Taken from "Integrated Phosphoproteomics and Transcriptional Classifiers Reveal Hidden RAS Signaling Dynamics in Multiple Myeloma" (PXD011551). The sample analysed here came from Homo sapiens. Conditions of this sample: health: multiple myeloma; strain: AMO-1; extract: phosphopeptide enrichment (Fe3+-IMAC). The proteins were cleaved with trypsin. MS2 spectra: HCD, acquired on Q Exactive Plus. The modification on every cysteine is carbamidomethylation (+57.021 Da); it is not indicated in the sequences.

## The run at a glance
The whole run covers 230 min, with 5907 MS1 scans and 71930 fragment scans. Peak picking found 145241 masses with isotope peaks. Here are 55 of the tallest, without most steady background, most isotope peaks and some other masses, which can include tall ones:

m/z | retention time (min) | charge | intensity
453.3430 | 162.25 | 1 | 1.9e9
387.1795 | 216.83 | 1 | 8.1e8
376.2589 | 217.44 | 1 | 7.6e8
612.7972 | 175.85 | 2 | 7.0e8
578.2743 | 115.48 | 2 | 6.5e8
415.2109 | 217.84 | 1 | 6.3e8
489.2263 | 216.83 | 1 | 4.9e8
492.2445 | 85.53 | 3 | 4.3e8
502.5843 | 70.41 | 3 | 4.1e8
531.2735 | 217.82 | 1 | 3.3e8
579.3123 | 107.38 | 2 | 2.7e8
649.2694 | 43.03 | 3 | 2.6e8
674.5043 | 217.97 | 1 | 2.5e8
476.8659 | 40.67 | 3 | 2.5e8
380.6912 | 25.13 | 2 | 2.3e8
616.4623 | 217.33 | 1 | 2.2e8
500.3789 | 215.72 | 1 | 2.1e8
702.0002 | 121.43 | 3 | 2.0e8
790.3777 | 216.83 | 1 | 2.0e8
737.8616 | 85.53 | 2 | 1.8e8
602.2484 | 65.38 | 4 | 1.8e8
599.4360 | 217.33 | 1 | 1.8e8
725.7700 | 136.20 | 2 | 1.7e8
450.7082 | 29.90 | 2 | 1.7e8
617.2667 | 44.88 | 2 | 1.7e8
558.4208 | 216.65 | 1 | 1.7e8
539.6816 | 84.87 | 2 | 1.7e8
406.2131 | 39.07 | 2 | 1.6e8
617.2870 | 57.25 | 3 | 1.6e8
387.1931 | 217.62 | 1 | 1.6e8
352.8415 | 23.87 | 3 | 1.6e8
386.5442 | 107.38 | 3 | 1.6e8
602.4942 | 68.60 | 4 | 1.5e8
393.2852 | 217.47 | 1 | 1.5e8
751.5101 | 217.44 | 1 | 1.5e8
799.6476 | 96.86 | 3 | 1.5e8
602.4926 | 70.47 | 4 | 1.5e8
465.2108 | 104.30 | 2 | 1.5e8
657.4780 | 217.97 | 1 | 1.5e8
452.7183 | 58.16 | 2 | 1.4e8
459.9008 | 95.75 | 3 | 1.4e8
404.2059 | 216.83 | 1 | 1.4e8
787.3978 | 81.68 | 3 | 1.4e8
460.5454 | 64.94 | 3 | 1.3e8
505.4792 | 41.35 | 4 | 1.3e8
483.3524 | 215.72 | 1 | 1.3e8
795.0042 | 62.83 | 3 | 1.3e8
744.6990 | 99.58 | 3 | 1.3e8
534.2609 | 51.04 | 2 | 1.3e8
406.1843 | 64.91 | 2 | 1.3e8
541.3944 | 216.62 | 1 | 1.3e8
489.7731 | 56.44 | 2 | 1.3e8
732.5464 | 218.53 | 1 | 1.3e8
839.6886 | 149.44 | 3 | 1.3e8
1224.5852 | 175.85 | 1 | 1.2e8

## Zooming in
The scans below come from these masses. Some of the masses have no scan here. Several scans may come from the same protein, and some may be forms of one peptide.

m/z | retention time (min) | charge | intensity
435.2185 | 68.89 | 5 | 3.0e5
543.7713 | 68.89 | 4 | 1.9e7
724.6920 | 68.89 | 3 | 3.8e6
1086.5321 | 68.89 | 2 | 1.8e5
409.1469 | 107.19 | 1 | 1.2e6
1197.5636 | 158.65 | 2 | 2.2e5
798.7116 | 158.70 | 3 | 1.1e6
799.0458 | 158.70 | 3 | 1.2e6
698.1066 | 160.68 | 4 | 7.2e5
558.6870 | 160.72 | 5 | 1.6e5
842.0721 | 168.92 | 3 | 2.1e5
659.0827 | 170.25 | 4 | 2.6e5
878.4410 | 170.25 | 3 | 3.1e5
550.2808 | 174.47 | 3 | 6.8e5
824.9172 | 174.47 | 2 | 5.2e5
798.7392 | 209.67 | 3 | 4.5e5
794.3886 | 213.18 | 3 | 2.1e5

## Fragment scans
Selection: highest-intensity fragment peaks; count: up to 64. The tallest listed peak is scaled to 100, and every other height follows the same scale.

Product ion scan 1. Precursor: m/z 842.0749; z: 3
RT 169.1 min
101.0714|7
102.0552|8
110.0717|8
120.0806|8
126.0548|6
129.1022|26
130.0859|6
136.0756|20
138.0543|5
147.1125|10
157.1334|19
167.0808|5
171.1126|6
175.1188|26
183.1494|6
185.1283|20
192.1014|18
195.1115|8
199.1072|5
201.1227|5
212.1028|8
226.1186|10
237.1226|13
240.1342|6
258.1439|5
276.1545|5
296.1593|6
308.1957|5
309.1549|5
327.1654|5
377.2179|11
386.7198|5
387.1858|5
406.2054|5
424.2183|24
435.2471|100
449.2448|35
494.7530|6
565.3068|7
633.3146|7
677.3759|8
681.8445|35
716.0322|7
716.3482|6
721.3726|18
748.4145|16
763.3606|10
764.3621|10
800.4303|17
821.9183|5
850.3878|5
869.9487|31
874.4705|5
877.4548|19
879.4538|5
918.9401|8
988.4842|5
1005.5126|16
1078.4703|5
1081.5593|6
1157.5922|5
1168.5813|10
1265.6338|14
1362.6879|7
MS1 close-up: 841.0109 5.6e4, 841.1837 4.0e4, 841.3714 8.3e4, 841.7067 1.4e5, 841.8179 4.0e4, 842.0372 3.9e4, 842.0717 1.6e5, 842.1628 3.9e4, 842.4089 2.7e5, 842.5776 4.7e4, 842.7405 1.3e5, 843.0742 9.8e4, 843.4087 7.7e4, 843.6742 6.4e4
Best match: YTPPTQPPIS(ph)PPYQEACTLKR (fairly high)
Protein: tRNA (cytidine(32)/guanosine(34)-2'-O)-methyltransferase (FTSJ1, Q9UET6)
Fragment assignments:
101.0714|7 [Q immonium]
102.0552|8 [E immonium]
110.0717|8 [unassigned]
120.0806|8 [unassigned]
126.0548|6 [unassigned]
129.1022|26 [unassigned]
130.0859|6 [unassigned]
136.0756|20 [Y immonium]
138.0543|5 [unassigned]
147.1125|10 [unassigned]
157.1334|19 [unassigned]
167.0808|5 [unassigned]
171.1126|6 [unassigned]
175.1188|26 [y1]
183.1494|6 [unassigned]
185.1283|20 [unassigned]
192.1014|18 [unassigned]
195.1115|8 [unassigned]
199.1072|5 [unassigned]
201.1227|5 [unassigned]
212.1028|8 [unassigned]
226.1186|10 [unassigned]
237.1226|13 [a2]
240.1342|6 [unassigned]
258.1439|5 [unassigned]
276.1545|5 [unassigned]
296.1593|6 [int. TPP]
308.1957|5 [int. PPI]
309.1549|5 [int. PTQ-18]
327.1654|5 [int. PTQ]
377.2179|11 [unassigned]
386.7198|5 [unassigned]
387.1858|5 [unassigned]
406.2054|5 [unassigned]
424.2183|24 [int. PPTQ]
435.2471|100 [unassigned]
449.2448|35 [unassigned]
494.7530|6 [y8-17^2]
565.3068|7 [unassigned]
633.3146|7 [y10^2]
677.3759|8 [y5]
681.8445|35 [y11^2]
716.0322|7 [unassigned]
716.3482|6 [y12-98^2]
721.3726|18 [unassigned]
748.4145|16 [y6]
763.3606|10 [unassigned]
764.3621|10 [unassigned]
800.4303|17 [unassigned]
821.9183|5 [unassigned]
850.3878|5 [unassigned]
869.9487|31 [y15-98^2]
874.4705|5 [unassigned]
877.4548|19 [y7]
879.4538|5 [unassigned]
918.9401|8 [y15^2]
988.4842|5 [y8-17]
1005.5126|16 [y8]
1078.4703|5 [unassigned]
1081.5593|6 [y19-98^2]
1157.5922|5 [unassigned]
1168.5813|10 [y9]
1265.6338|14 [y10]
1362.6879|7 [y11]

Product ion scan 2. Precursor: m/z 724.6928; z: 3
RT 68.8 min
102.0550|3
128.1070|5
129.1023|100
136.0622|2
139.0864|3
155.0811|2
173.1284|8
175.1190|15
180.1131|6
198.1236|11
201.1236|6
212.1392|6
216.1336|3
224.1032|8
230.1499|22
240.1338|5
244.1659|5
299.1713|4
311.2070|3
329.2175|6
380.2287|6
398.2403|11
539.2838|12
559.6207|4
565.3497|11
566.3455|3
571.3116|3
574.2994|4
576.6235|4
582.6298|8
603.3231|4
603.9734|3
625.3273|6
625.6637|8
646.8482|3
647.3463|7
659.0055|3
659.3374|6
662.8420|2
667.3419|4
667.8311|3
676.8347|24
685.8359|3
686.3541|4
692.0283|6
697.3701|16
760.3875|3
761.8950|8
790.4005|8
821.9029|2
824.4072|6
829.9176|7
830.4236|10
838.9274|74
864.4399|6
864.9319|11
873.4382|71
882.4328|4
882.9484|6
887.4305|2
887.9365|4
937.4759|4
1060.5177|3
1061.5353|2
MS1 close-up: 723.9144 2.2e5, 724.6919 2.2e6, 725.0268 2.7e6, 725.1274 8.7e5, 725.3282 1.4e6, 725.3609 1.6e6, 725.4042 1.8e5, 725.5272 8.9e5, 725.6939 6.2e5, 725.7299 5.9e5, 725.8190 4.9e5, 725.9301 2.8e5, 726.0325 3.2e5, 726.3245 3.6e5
Best match: VTKS(ph)PGETSKPRPFAGGGYR (high)
Protein: NSFL1 cofactor p47 (NSFL1C, Q9UNZ2)
Fragment assignments:
102.0550|3 [E immonium]
128.1070|5 [unassigned]
129.1023|100 [unassigned]
136.0622|2 [unassigned]
139.0864|3 [unassigned]
155.0811|2 [int. PG]
173.1284|8 [a2]
175.1190|15 [y1]
180.1131|6 [unassigned]
198.1236|11 [int. SK-18]
201.1236|6 [b2]
212.1392|6 [int. TK-18]
216.1336|3 [int. SK]
224.1032|8 [unassigned]
230.1499|22 [int. TK]
240.1338|5 [unassigned]
244.1659|5 [unassigned]
299.1713|4 [unassigned]
311.2070|3 [b3-18]
329.2175|6 [b3]
380.2287|6 [unassigned]
398.2403|11 [b4-98]
539.2838|12 [y10^2]
559.6207|4 [unassigned]
565.3497|11 [unassigned]
566.3455|3 [unassigned]
571.3116|3 [unassigned]
574.2994|4 [unassigned]
576.6235|4 [unassigned]
582.6298|8 [unassigned]
603.3231|4 [y11^2]
603.9734|3 [unassigned]
625.3273|6 [unassigned]
625.6637|8 [unassigned]
646.8482|3 [y12^2]
647.3463|7 [unassigned]
659.0055|3 [unassigned]
659.3374|6 [unassigned]
662.8420|2 [unassigned]
667.3419|4 [unassigned]
667.8311|3 [unassigned]
676.8347|24 [unassigned]
685.8359|3 [unassigned]
686.3541|4 [unassigned]
692.0283|6 [prec-98^3]
697.3701|16 [y13^2]
760.3875|3 [unassigned]
761.8950|8 [y14^2]
790.4005|8 [y15^2]
821.9029|2 [unassigned]
824.4072|6 [y8]
829.9176|7 [y16-18^2]
830.4236|10 [y16-17^2]
838.9274|74 [y16^2]
864.4399|6 [unassigned]
864.9319|11 [unassigned]
873.4382|71 [y17-98^2]
882.4328|4 [unassigned]
882.9484|6 [unassigned]
887.4305|2 [unassigned]
887.9365|4 [unassigned]
937.4759|4 [y18-98^2]
1060.5177|3 [y10-17]
1061.5353|2 [unassigned]

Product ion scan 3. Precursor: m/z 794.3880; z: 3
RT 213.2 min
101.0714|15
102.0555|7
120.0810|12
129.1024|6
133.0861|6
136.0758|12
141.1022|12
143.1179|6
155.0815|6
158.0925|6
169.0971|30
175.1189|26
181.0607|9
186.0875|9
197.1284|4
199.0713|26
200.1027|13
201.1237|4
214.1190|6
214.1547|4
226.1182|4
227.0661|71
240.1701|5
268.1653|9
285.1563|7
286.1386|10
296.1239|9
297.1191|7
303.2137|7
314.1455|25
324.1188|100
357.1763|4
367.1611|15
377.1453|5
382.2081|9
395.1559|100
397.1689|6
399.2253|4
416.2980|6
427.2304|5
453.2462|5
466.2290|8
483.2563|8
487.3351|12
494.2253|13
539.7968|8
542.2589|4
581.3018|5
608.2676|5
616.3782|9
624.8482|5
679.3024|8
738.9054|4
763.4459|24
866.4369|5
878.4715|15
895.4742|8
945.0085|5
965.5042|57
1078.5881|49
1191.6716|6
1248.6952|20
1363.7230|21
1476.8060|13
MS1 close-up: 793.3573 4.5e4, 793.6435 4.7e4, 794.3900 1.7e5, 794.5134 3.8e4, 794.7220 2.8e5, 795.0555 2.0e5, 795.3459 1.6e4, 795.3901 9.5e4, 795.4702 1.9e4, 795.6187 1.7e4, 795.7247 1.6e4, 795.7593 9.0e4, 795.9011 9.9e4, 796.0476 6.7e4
Best match: (ac)-S(ph)DPAVNAQLDGIISDFEALKR (high)
Protein: Isoform 5 of Septin-9 (SEPTIN9, Q9UHD8-5)
Fragment assignments:
101.0714|15 [Q immonium]
102.0555|7 [E immonium]
120.0810|12 [F immonium]
129.1024|6 [unassigned]
133.0861|6 [unassigned]
136.0758|12 [unassigned]
141.1022|12 [int. PA-28]
143.1179|6 [unassigned]
155.0815|6 [unassigned]
158.0925|6 [y1-17]
169.0971|30 [int. PA]
175.1189|26 [y1]
181.0607|9 [unassigned]
186.0875|9 [int. NA]
197.1284|4 [unassigned]
199.0713|26 [unassigned]
200.1027|13 [int. AQ]
201.1237|4 [int. IS]
214.1190|6 [int. VN]
214.1547|4 [unassigned]
226.1182|4 [unassigned]
227.0661|71 [b2-98]
240.1701|5 [unassigned]
268.1653|9 [int. PAV]
285.1563|7 [int. AVN]
286.1386|10 [int. LDG]
296.1239|9 [unassigned]
297.1191|7 [unassigned]
303.2137|7 [y2]
314.1455|25 [int. NAQ]
324.1188|100 [b3-98]
357.1763|4 [int. QLD]
367.1611|15 [unassigned]
377.1453|5 [unassigned]
382.2081|9 [int. PAVN]
395.1559|100 [b4-98]
397.1689|6 [unassigned]
399.2253|4 [int. LDGI]
416.2980|6 [y3]
427.2304|5 [int. NAQL]
453.2462|5 [int. PAVNA]
466.2290|8 [unassigned]
483.2563|8 [y8^2]
487.3351|12 [y4]
494.2253|13 [b5-98]
539.7968|8 [y9^2]
542.2589|4 [unassigned]
581.3018|5 [int. PAVNAQ]
608.2676|5 [b6-98]
616.3782|9 [y5]
624.8482|5 [y11^2]
679.3024|8 [b7-98]
738.9054|4 [y13^2]
763.4459|24 [y6]
866.4369|5 [unassigned]
878.4715|15 [y7]
895.4742|8 [y16^2]
945.0085|5 [y17^2]
965.5042|57 [y8]
1078.5881|49 [y9]
1191.6716|6 [y10]
1248.6952|20 [y11]
1363.7230|21 [y12]
1476.8060|13 [y13]

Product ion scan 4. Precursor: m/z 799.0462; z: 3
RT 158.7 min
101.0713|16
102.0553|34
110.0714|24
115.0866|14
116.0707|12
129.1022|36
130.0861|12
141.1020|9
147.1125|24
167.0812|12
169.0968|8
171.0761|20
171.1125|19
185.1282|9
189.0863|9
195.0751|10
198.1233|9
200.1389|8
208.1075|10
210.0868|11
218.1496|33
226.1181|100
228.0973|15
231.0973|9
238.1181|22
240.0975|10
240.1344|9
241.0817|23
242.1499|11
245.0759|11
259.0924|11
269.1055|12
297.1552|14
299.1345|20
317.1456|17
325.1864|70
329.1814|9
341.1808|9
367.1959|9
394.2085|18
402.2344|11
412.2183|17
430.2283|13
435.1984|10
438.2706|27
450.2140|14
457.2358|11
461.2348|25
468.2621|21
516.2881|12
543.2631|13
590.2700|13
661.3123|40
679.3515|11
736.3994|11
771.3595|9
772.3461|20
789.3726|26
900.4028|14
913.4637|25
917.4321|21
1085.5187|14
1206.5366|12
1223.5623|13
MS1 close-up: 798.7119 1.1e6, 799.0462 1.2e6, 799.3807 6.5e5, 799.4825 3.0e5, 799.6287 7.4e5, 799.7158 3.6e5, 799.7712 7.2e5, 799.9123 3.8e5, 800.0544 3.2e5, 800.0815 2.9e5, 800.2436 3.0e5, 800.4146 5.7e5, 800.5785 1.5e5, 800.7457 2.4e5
Best match: LGSTAPQVLSTSS(ph)PAQQAENEAK with an M+1 precursor (low); or LGSTAPQVLS(ph)TSSPAQQAENEAK with an M+1 precursor (very low); or LGSTAPQVLSTS(ph)SPAQQAENEAK with an M+1 precursor (very low); or LGSTAPQVLST(ph)SSPAQQAENEAK with an M+1 precursor (very low)
Protein: NSFL1 cofactor p47 (NSFL1C, Q9UNZ2)
Fragment assignments for the leading candidate:
101.0713|16 [Q immonium]
102.0553|34 [E immonium]
110.0714|24 [unassigned]
115.0866|14 [unassigned]
116.0707|12 [unassigned]
129.1022|36 [y1-18]
130.0861|12 [y1-17]
141.1020|9 [unassigned]
147.1125|24 [y1]
167.0812|12 [unassigned]
169.0968|8 [unassigned]
171.0761|20 [unassigned]
171.1125|19 [b2]
185.1282|9 [unassigned]
189.0863|9 [unassigned]
195.0751|10 [unassigned]
198.1233|9 [unassigned]
200.1389|8 [y2-18]
208.1075|10 [unassigned]
210.0868|11 [unassigned]
218.1496|33 [y2]
226.1181|100 [unassigned]
228.0973|15 [unassigned]
231.0973|9 [unassigned]
238.1181|22 [unassigned]
240.0975|10 [unassigned]
240.1344|9 [b3-18]
241.0817|23 [unassigned]
242.1499|11 [unassigned]
245.0759|11 [unassigned]
259.0924|11 [unassigned]
269.1055|12 [unassigned]
297.1552|14 [int. APQ]
299.1345|20 [unassigned]
317.1456|17 [int. GSTA]
325.1864|70 [int. PQV]
329.1814|9 [y3-18]
341.1808|9 [b4-18]
367.1959|9 [unassigned]
394.2085|18 [unassigned]
402.2344|11 [a5]
412.2183|17 [b5-18]
430.2283|13 [b5]
435.1984|10 [unassigned]
438.2706|27 [int. PQVL]
450.2140|14 [y8-18^2]
457.2358|11 [unassigned]
461.2348|25 [y4]
468.2621|21 [unassigned]
516.2881|12 [unassigned]
543.2631|13 [y10^2]
590.2700|13 [unassigned]
661.3123|40 [y6]
679.3515|11 [unassigned]
736.3994|11 [b8-18]
771.3595|9 [y7-18]
772.3461|20 [y7-17]
789.3726|26 [y7]
900.4028|14 [y8-17]
913.4637|25 [unassigned]
917.4321|21 [y8]
1085.5187|14 [y10]
1206.5366|12 [unassigned]
1223.5623|13 [unassigned]

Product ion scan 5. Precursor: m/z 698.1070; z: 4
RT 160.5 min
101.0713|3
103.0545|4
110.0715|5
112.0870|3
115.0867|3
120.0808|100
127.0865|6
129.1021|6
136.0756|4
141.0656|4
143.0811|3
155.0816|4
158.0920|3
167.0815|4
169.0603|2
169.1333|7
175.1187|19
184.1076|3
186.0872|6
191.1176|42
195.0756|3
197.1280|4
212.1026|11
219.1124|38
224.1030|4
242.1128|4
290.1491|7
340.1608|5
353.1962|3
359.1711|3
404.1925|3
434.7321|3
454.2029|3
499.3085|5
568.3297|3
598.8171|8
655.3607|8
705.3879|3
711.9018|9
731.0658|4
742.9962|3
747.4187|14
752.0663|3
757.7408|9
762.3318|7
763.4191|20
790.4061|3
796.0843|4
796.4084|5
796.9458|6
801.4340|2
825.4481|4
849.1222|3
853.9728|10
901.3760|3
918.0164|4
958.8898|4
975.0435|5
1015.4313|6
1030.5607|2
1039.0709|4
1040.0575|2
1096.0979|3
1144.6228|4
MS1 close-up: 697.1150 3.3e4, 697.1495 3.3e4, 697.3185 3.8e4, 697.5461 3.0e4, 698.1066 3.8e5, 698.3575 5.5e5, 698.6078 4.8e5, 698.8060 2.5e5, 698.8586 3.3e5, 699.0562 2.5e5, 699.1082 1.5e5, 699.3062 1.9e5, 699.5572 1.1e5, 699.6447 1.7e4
Best match: FAANPNQNKNVALLSQLYHS(ph)PARR (high)
Protein: ELAV-like protein 1 (ELAVL1, Q15717)
Fragment assignments:
101.0713|3 [Q immonium]
103.0545|4 [unassigned]
110.0715|5 [H immonium]
112.0870|3 [R-17 immonium]
115.0867|3 [int. AA-28]
120.0808|100 [F immonium]
127.0865|6 [unassigned]
129.1021|6 [unassigned]
136.0756|4 [Y immonium]
141.0656|4 [unassigned]
143.0811|3 [int. AA]
155.0816|4 [unassigned]
158.0920|3 [y1-17]
167.0815|4 [unassigned]
169.0603|2 [unassigned]
169.1333|7 [unassigned]
175.1187|19 [y1]
184.1076|3 [int. NP-28]
186.0872|6 [int. AN]
191.1176|42 [a2]
195.0756|3 [unassigned]
197.1280|4 [unassigned]
212.1026|11 [int. NP]
219.1124|38 [b2]
224.1030|4 [unassigned]
242.1128|4 [unassigned]
290.1491|7 [b3]
340.1608|5 [int. PNQ]
353.1962|3 [y6-98^2]
359.1711|3 [unassigned]
404.1925|3 [b4]
434.7321|3 [y7-98^2]
454.2029|3 [int. NPNQ]
499.3085|5 [y4]
568.3297|3 [y5-98]
598.8171|8 [y10-98^2]
655.3607|8 [y11-98^2]
705.3879|3 [y6-98]
711.9018|9 [y12-98^2]
731.0658|4 [unassigned]
742.9962|3 [unassigned]
747.4187|14 [y13-98^2]
752.0663|3 [unassigned]
757.7408|9 [unassigned]
762.3318|7 [unassigned]
763.4191|20 [unassigned]
790.4061|3 [unassigned]
796.0843|4 [unassigned]
796.4084|5 [y13^2]
796.9458|6 [y14-98^2]
801.4340|2 [unassigned]
825.4481|4 [unassigned]
849.1222|3 [unassigned]
853.9728|10 [y15-98^2]
901.3760|3 [unassigned]
918.0164|4 [y16-98^2]
958.8898|4 [unassigned]
975.0435|5 [y17-98^2]
1015.4313|6 [unassigned]
1030.5607|2 [unassigned]
1039.0709|4 [y18-98^2]
1040.0575|2 [unassigned]
1096.0979|3 [y19-98^2]
1144.6228|4 [y20-98^2]

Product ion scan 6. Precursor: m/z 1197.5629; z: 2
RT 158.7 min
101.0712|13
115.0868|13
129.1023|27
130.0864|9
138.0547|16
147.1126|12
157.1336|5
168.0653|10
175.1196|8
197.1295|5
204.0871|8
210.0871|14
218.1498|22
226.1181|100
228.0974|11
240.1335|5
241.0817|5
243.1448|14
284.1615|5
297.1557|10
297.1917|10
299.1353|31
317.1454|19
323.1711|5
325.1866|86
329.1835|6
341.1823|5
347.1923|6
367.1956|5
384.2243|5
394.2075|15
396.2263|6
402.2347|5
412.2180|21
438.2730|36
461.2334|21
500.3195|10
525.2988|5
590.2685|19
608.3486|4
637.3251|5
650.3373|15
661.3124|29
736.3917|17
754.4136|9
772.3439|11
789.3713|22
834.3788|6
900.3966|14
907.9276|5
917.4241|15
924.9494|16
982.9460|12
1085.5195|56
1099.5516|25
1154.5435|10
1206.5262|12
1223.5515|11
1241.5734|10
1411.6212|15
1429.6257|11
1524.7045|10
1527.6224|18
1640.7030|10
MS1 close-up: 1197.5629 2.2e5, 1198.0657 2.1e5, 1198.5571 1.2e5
Best match: LGSTAPQVLSTSS(ph)PAQQAENEAK (fairly high); or LGSTAPQVLSTS(ph)SPAQQAENEAK (very low)
Protein: NSFL1 cofactor p47 (NSFL1C, Q9UNZ2)
Fragment assignments for the leading candidate:
101.0712|13 [Q immonium]
115.0868|13 [unassigned]
129.1023|27 [y1-18]
130.0864|9 [y1-17]
138.0547|16 [unassigned]
147.1126|12 [y1]
157.1336|5 [unassigned]
168.0653|10 [unassigned]
175.1196|8 [unassigned]
197.1295|5 [unassigned]
204.0871|8 [unassigned]
210.0871|14 [unassigned]
218.1498|22 [y2]
226.1181|100 [unassigned]
228.0974|11 [unassigned]
240.1335|5 [b3-18]
241.0817|5 [unassigned]
243.1448|14 [unassigned]
284.1615|5 [unassigned]
297.1557|10 [int. APQ]
297.1917|10 [unassigned]
299.1353|31 [unassigned]
317.1454|19 [int. GSTA]
323.1711|5 [unassigned]
325.1866|86 [int. PQV]
329.1835|6 [y3-18]
341.1823|5 [b4-18]
347.1923|6 [y3]
367.1956|5 [unassigned]
384.2243|5 [unassigned]
394.2075|15 [unassigned]
396.2263|6 [unassigned]
402.2347|5 [unassigned]
412.2180|21 [b5-18]
438.2730|36 [unassigned]
461.2334|21 [y4]
500.3195|10 [unassigned]
525.2988|5 [int. PQVLS]
590.2685|19 [y5]
608.3486|4 [unassigned]
637.3251|5 [b7-18]
650.3373|15 [unassigned]
661.3124|29 [y6]
736.3917|17 [b8-18]
754.4136|9 [b8]
772.3439|11 [y7-17]
789.3713|22 [y7]
834.3788|6 [unassigned]
900.3966|14 [y8-17]
907.9276|5 [unassigned]
917.4241|15 [y8]
924.9494|16 [unassigned]
982.9460|12 [y18^2]
1085.5195|56 [y10]
1099.5516|25 [unassigned]
1154.5435|10 [y11-98]
1206.5262|12 [unassigned]
1223.5515|11 [unassigned]
1241.5734|10 [y12-98]
1411.6212|15 [unassigned]
1429.6257|11 [unassigned]
1524.7045|10 [unassigned]
1527.6224|18 [y14]
1640.7030|10 [y15]

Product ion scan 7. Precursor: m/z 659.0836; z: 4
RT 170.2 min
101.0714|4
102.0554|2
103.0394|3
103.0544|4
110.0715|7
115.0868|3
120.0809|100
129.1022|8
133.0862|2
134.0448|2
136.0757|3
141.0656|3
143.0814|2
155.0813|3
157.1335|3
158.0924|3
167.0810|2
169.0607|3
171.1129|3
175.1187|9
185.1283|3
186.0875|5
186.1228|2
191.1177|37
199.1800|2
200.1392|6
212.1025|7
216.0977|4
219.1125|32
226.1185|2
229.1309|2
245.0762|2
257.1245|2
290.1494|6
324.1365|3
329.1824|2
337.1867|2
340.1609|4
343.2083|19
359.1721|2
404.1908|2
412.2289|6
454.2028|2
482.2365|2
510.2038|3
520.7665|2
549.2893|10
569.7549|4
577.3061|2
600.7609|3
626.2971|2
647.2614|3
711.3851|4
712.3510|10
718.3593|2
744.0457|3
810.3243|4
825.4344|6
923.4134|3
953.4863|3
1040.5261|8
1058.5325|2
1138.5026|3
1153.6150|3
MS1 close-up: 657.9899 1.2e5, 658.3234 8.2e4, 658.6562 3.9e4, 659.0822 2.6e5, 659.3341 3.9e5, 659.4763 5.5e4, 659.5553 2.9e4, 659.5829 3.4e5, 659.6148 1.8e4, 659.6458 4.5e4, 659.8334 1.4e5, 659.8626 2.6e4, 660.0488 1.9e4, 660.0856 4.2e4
Compared with scan 5, this peptide measures about 156.09 Da lighter. Recurring here: that scan's b2, b3, b4 and y1. Moved by the same mass, divided by the ion's charge: that scan's y4 to 343.2083 (y3 here), y13^2 to 718.3593 (y12^2 here).
Best match: FAANPNQNKNVALLSQLYHS(ph)PAR (high)
Protein: ELAV-like protein 1 (ELAVL1, Q15717)
Fragment assignments:
101.0714|4 [Q immonium]
102.0554|2 [unassigned]
103.0394|3 [unassigned]
103.0544|4 [unassigned]
110.0715|7 [H immonium]
115.0868|3 [int. AA-28]
120.0809|100 [F immonium]
129.1022|8 [unassigned]
133.0862|2 [unassigned]
134.0448|2 [unassigned]
136.0757|3 [Y immonium]
141.0656|3 [unassigned]
143.0814|2 [int. AA]
155.0813|3 [unassigned]
157.1335|3 [int. AL-28]
158.0924|3 [y1-17]
167.0810|2 [unassigned]
169.0607|3 [unassigned]
171.1129|3 [int. VA]
175.1187|9 [y1]
185.1283|3 [int. AL]
186.0875|5 [int. AN]
186.1228|2 [unassigned]
191.1177|37 [a2]
199.1800|2 [unassigned]
200.1392|6 [unassigned]
212.1025|7 [int. NP]
216.0977|4 [int. SQ]
219.1125|32 [b2]
226.1185|2 [unassigned]
229.1309|2 [y2-17]
245.0762|2 [unassigned]
257.1245|2 [int. AAN]
290.1494|6 [b3]
324.1365|3 [y5^2]
329.1824|2 [int. LSQ]
337.1867|2 [unassigned]
340.1609|4 [int. PNQ]
343.2083|19 [y3]
359.1721|2 [unassigned]
404.1908|2 [b4]
412.2289|6 [y4-98]
454.2028|2 [int. NPNQ]
482.2365|2 [unassigned]
510.2038|3 [y4]
520.7665|2 [y9-98^2]
549.2893|10 [y5-98]
569.7549|4 [y9^2]
577.3061|2 [y10-98^2]
600.7609|3 [unassigned]
626.2971|2 [y10^2]
647.2614|3 [y5]
711.3851|4 [unassigned]
712.3510|10 [y6-98]
718.3593|2 [y12^2]
744.0457|3 [y19^3]
810.3243|4 [y6]
825.4344|6 [y7-98]
923.4134|3 [y7]
953.4863|3 [y8-98]
1040.5261|8 [y9-98]
1058.5325|2 [unassigned]
1138.5026|3 [y9]
1153.6150|3 [y10-98]

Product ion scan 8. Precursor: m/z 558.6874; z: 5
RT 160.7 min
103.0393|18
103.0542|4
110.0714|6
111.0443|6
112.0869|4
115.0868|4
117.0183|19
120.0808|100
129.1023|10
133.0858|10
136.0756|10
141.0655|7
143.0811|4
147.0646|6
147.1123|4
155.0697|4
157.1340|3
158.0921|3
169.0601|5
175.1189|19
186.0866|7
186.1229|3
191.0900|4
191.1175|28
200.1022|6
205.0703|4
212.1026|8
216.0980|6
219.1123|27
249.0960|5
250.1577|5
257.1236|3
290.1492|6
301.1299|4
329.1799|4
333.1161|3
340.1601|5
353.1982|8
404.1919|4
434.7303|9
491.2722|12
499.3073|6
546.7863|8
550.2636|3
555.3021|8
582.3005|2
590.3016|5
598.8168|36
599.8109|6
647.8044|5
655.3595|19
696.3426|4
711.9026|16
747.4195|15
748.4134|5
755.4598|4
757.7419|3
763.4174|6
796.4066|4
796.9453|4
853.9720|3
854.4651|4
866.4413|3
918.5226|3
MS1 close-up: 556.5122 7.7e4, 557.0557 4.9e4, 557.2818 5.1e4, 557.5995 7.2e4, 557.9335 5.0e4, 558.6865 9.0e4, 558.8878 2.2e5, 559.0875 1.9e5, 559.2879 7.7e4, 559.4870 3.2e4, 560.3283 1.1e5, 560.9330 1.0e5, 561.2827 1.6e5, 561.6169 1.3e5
Same neutral mass as scan 5, in a different charge state and at about the same time. Shared peaks include that scan's b2, b3, b4, y1, y4 and y13^2.
Best match: FAANPNQNKNVALLSQLYHS(ph)PARR (high)
Protein: ELAV-like protein 1 (ELAVL1, Q15717)
Fragment assignments:
103.0393|18 [unassigned]
103.0542|4 [unassigned]
110.0714|6 [H immonium]
111.0443|6 [unassigned]
112.0869|4 [R-17 immonium]
115.0868|4 [int. AA-28]
117.0183|19 [unassigned]
120.0808|100 [F immonium]
129.1023|10 [unassigned]
133.0858|10 [unassigned]
136.0756|10 [Y immonium]
141.0655|7 [unassigned]
143.0811|4 [int. AA]
147.0646|6 [unassigned]
147.1123|4 [unassigned]
155.0697|4 [unassigned]
157.1340|3 [unassigned]
158.0921|3 [y1-17]
169.0601|5 [unassigned]
175.1189|19 [y1]
186.0866|7 [int. AN]
186.1229|3 [unassigned]
191.0900|4 [unassigned]
191.1175|28 [a2]
200.1022|6 [unassigned]
205.0703|4 [unassigned]
212.1026|8 [int. NP]
216.0980|6 [int. SQ]
219.1123|27 [b2]
249.0960|5 [unassigned]
250.1577|5 [y4^2]
257.1236|3 [int. AAN]
290.1492|6 [b3]
301.1299|4 [int. YH]
329.1799|4 [int. LSQ]
333.1161|3 [unassigned]
340.1601|5 [int. PNQ]
353.1982|8 [y6-98^2]
404.1919|4 [b4]
434.7303|9 [y7-98^2]
491.2722|12 [y8-98^2]
499.3073|6 [y4]
546.7863|8 [unassigned]
550.2636|3 [b10^2]
555.3021|8 [y9-98^2]
582.3005|2 [int. PNQNK]
590.3016|5 [unassigned]
598.8168|36 [y10-98^2]
599.8109|6 [unassigned]
647.8044|5 [y10^2]
655.3595|19 [y11-98^2]
696.3426|4 [int. PNQNKN]
711.9026|16 [y12-98^2]
747.4195|15 [y13-98^2]
748.4134|5 [unassigned]
755.4598|4 [unassigned]
757.7419|3 [unassigned]
763.4174|6 [unassigned]
796.4066|4 [y13^2]
796.9453|4 [y14-98^2]
853.9720|3 [y15-98^2]
854.4651|4 [unassigned]
866.4413|3 [unassigned]
918.5226|3 [unassigned]

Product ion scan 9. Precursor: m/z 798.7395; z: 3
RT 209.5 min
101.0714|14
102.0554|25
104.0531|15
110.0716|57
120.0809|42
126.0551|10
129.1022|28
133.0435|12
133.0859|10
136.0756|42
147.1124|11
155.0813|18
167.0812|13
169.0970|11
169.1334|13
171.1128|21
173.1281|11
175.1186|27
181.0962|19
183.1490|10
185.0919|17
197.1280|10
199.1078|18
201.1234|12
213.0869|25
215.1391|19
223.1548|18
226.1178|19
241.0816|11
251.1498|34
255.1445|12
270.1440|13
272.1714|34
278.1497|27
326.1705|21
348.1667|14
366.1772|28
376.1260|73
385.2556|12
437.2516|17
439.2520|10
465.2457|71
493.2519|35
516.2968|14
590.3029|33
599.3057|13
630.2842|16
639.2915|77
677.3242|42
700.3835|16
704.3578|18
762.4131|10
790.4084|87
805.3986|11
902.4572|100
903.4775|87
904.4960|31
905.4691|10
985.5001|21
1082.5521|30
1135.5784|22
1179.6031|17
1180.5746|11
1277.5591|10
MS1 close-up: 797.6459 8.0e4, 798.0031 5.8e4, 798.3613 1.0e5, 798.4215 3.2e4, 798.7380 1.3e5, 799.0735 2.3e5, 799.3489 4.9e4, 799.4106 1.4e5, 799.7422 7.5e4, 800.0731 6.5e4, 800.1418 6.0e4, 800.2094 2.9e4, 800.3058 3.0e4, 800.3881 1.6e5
Best match: HLDVPDIIITPPT(ph)PTGMMLPR (high)
Protein: Uncharacterized protein C16orf74 (C16orf74, Q96GX8)
Fragment assignments:
101.0714|14 [unassigned]
102.0554|25 [unassigned]
104.0531|15 [M immonium]
110.0716|57 [H immonium]
120.0809|42 [unassigned]
126.0551|10 [unassigned]
129.1022|28 [unassigned]
133.0435|12 [unassigned]
133.0859|10 [unassigned]
136.0756|42 [unassigned]
147.1124|11 [unassigned]
155.0813|18 [unassigned]
167.0812|13 [unassigned]
169.0970|11 [unassigned]
169.1334|13 [int. VP-28]
171.1128|21 [int. TP-28]
173.1281|11 [unassigned]
175.1186|27 [y1]
181.0962|19 [int. TP-18]
183.1490|10 [unassigned]
185.0919|17 [int. PD-28]
197.1280|10 [int. VP]
199.1078|18 [int. TP]
201.1234|12 [unassigned]
213.0869|25 [int. PD]
215.1391|19 [int. IT]
223.1548|18 [a2]
226.1178|19 [unassigned]
241.0816|11 [unassigned]
251.1498|34 [b2]
255.1445|12 [y2-17]
270.1440|13 [unassigned]
272.1714|34 [y2]
278.1497|27 [unassigned]
326.1705|21 [int. PDI]
348.1667|14 [b3-18]
366.1772|28 [b3]
376.1260|73 [int. PPT(ph)]
385.2556|12 [y3]
437.2516|17 [a4]
439.2520|10 [int. PDII]
465.2457|71 [b4]
493.2519|35 [y9-98^2]
516.2968|14 [y4]
590.3029|33 [y11-98^2]
599.3057|13 [unassigned]
630.2842|16 [y11-18^2]
639.2915|77 [y11^2]
677.3242|42 [b6]
700.3835|16 [unassigned]
704.3578|18 [y6]
762.4131|10 [a7]
790.4084|87 [b7]
805.3986|11 [y7]
902.4572|100 [y8]
903.4775|87 [unassigned]
904.4960|31 [unassigned]
905.4691|10 [unassigned]
985.5001|21 [y9-98]
1082.5521|30 [y10-98]
1135.5784|22 [unassigned]
1179.6031|17 [y11-98]
1180.5746|11 [unassigned]
1277.5591|10 [unassigned]

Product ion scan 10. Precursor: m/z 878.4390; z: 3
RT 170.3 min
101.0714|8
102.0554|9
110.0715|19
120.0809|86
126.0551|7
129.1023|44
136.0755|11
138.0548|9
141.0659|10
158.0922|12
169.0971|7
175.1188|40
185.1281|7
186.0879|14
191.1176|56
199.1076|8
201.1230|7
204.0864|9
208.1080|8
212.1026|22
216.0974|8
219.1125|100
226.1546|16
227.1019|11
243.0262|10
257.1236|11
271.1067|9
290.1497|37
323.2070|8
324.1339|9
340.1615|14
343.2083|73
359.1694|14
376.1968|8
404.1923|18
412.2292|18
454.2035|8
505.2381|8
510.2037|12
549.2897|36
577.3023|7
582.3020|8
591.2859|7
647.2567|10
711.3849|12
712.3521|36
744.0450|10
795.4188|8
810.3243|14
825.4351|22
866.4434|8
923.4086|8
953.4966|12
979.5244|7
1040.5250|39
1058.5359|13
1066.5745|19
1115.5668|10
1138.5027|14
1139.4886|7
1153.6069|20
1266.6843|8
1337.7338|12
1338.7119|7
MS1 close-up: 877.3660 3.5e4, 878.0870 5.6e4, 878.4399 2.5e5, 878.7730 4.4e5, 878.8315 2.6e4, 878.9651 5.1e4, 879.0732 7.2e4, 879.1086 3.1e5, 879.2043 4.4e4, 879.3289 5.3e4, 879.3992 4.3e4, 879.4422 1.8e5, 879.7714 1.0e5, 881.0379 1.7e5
The same neutral mass as scan 7, in a different charge state and at about the same time. The peaks in common include that scan's y1, y3, y4, y5, y5^2, y6, y7 and y9.
Best match: FAANPNQNKNVALLSQLYHS(ph)PAR (high)
Protein: ELAV-like protein 1 (ELAVL1, Q15717)
Fragment assignments:
101.0714|8 [Q immonium]
102.0554|9 [unassigned]
110.0715|19 [H immonium]
120.0809|86 [F immonium]
126.0551|7 [unassigned]
129.1023|44 [unassigned]
136.0755|11 [Y immonium]
138.0548|9 [unassigned]
141.0659|10 [unassigned]
158.0922|12 [y1-17]
169.0971|7 [int. PA]
175.1188|40 [y1]
185.1281|7 [int. AL]
186.0879|14 [int. AN]
191.1176|56 [a2]
199.1076|8 [unassigned]
201.1230|7 [int. LS]
204.0864|9 [unassigned]
208.1080|8 [unassigned]
212.1026|22 [int. NP]
216.0974|8 [int. SQ]
219.1125|100 [b2]
226.1546|16 [unassigned]
227.1019|11 [unassigned]
243.0262|10 [unassigned]
257.1236|11 [int. AAN]
271.1067|9 [unassigned]
290.1497|37 [b3]
323.2070|8 [unassigned]
324.1339|9 [y5^2]
340.1615|14 [int. PNQ]
343.2083|73 [y3]
359.1694|14 [unassigned]
376.1968|8 [a4]
404.1923|18 [b4]
412.2292|18 [y4-98]
454.2035|8 [int. NPNQ]
505.2381|8 [unassigned]
510.2037|12 [y4]
549.2897|36 [y5-98]
577.3023|7 [y10-98^2]
582.3020|8 [int. PNQNK]
591.2859|7 [b11-17^2]
647.2567|10 [y5]
711.3849|12 [unassigned]
712.3521|36 [y6-98]
744.0450|10 [unassigned]
795.4188|8 [unassigned]
810.3243|14 [y6]
825.4351|22 [y7-98]
866.4434|8 [unassigned]
923.4086|8 [y7]
953.4966|12 [y8-98]
979.5244|7 [unassigned]
1040.5250|39 [y9-98]
1058.5359|13 [unassigned]
1066.5745|19 [y19-98^2]
1115.5668|10 [y19^2]
1138.5027|14 [y9]
1139.4886|7 [unassigned]
1153.6069|20 [y10-98]
1266.6843|8 [y11-98]
1337.7338|12 [y12-98]
1338.7119|7 [unassigned]

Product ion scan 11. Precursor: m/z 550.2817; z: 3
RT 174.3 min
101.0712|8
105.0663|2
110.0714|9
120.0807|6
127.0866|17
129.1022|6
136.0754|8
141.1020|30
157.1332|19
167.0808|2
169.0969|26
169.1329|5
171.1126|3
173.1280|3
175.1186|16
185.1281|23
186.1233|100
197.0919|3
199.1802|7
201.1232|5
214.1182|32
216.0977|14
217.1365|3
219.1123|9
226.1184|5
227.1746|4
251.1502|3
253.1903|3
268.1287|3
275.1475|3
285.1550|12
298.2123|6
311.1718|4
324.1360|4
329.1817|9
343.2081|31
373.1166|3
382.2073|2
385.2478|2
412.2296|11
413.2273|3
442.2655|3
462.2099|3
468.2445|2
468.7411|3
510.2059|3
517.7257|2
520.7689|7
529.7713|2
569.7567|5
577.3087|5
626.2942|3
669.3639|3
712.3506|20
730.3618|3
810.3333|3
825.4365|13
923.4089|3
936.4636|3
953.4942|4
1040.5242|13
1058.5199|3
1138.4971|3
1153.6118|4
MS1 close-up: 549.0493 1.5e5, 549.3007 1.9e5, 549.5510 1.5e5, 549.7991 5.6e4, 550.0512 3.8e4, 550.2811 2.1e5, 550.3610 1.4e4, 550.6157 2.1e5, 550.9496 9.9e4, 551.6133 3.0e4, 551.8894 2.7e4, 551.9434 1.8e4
Relative to scan 10, the neutral mass is about 984.47 Da lighter. The peaks in common include scan 10's y1, y3, y4, y5^2, y6, y7 and y9.
Best match: NVALLSQLYHS(ph)PAR (high)
Protein: ELAV-like protein 1 (ELAVL1, Q15717)
Fragment assignments:
101.0712|8 [Q immonium]
105.0663|2 [unassigned]
110.0714|9 [H immonium]
120.0807|6 [unassigned]
127.0866|17 [unassigned]
129.1022|6 [unassigned]
136.0754|8 [Y immonium]
141.1020|30 [int. PA-28]
157.1332|19 [int. AL-28]
167.0808|2 [unassigned]
169.0969|26 [int. PA]
169.1329|5 [unassigned]
171.1126|3 [int. VA]
173.1280|3 [int. LS-28]
175.1186|16 [y1]
185.1281|23 [int. AL]
186.1233|100 [a2]
197.0919|3 [b2-17]
199.1802|7 [int. LL-28]
201.1232|5 [int. LS]
214.1182|32 [b2]
216.0977|14 [int. SQ]
217.1365|3 [unassigned]
219.1123|9 [unassigned]
226.1184|5 [unassigned]
227.1746|4 [int. LL]
251.1502|3 [unassigned]
253.1903|3 [unassigned]
268.1287|3 [b3-17]
275.1475|3 [y5-98^2]
285.1550|12 [b3]
298.2123|6 [int. ALL]
311.1718|4 [int. LSQ-18]
324.1360|4 [y5^2]
329.1817|9 [int. LSQ]
343.2081|31 [y3]
373.1166|3 [unassigned]
382.2073|2 [unassigned]
385.2478|2 [unassigned]
412.2296|11 [y4-98]
413.2273|3 [unassigned]
442.2655|3 [int. LLSQ]
462.2099|3 [y7^2]
468.2445|2 [unassigned]
468.7411|3 [unassigned]
510.2059|3 [y4]
517.7257|2 [y8-17^2]
520.7689|7 [y9-98^2]
529.7713|2 [unassigned]
569.7567|5 [y9^2]
577.3087|5 [y10-98^2]
626.2942|3 [y10^2]
669.3639|3 [y12-98^2]
712.3506|20 [y6-98]
730.3618|3 [unassigned]
810.3333|3 [y6]
825.4365|13 [y7-98]
923.4089|3 [y7]
936.4636|3 [unassigned]
953.4942|4 [y8-98]
1040.5242|13 [y9-98]
1058.5199|3 [unassigned]
1138.4971|3 [y9]
1153.6118|4 [y10-98]

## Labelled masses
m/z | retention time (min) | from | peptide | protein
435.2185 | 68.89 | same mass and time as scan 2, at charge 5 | VTKS(ph)PGETSKPRPFAGGGYR | NSFL1C
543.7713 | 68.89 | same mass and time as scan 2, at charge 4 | VTKS(ph)PGETSKPRPFAGGGYR | NSFL1C
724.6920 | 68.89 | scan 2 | VTKS(ph)PGETSKPRPFAGGGYR | NSFL1C
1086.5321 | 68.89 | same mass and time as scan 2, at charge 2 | VTKS(ph)PGETSKPRPFAGGGYR | NSFL1C
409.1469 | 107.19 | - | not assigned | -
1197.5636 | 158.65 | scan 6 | LGSTAPQVLSTSS(ph)PAQQAENEAK (site uncertain) | NSFL1C
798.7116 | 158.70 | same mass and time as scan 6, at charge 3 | LGSTAPQVLSTSS(ph)PAQQAENEAK (site uncertain) | NSFL1C
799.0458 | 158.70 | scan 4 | LGSTAPQVLSTSS(ph)PAQQAENEAK with an M+1 precursor (site uncertain) | NSFL1C
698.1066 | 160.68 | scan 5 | FAANPNQNKNVALLSQLYHS(ph)PARR | ELAVL1
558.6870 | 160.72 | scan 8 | FAANPNQNKNVALLSQLYHS(ph)PARR | ELAVL1
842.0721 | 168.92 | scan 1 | YTPPTQPPIS(ph)PPYQEACTLKR | FTSJ1
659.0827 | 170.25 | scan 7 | FAANPNQNKNVALLSQLYHS(ph)PAR | ELAVL1
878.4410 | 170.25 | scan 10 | FAANPNQNKNVALLSQLYHS(ph)PAR | ELAVL1
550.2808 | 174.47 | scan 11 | NVALLSQLYHS(ph)PAR | ELAVL1
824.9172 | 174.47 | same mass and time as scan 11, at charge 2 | NVALLSQLYHS(ph)PAR | ELAVL1
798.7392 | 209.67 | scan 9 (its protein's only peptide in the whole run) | HLDVPDIIITPPT(ph)PTGMMLPR | C16orf74 (rests on one peptide)
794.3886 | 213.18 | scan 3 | (ac)-S(ph)DPAVNAQLDGIISDFEALKR | SEPTIN9

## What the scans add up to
- Scans 2, 4 and 6: 2 peptides of NSFL1 cofactor p47 (NSFL1C, Q9UNZ2). These scans cover residues 137-156 and 260-282 of its 370 residues.
- Scans 5, 7, 8, 10 and 11: 3 peptides of ELAV-like protein 1 (ELAVL1, Q15717). These scans cover residues 183-206 of its 326 residues.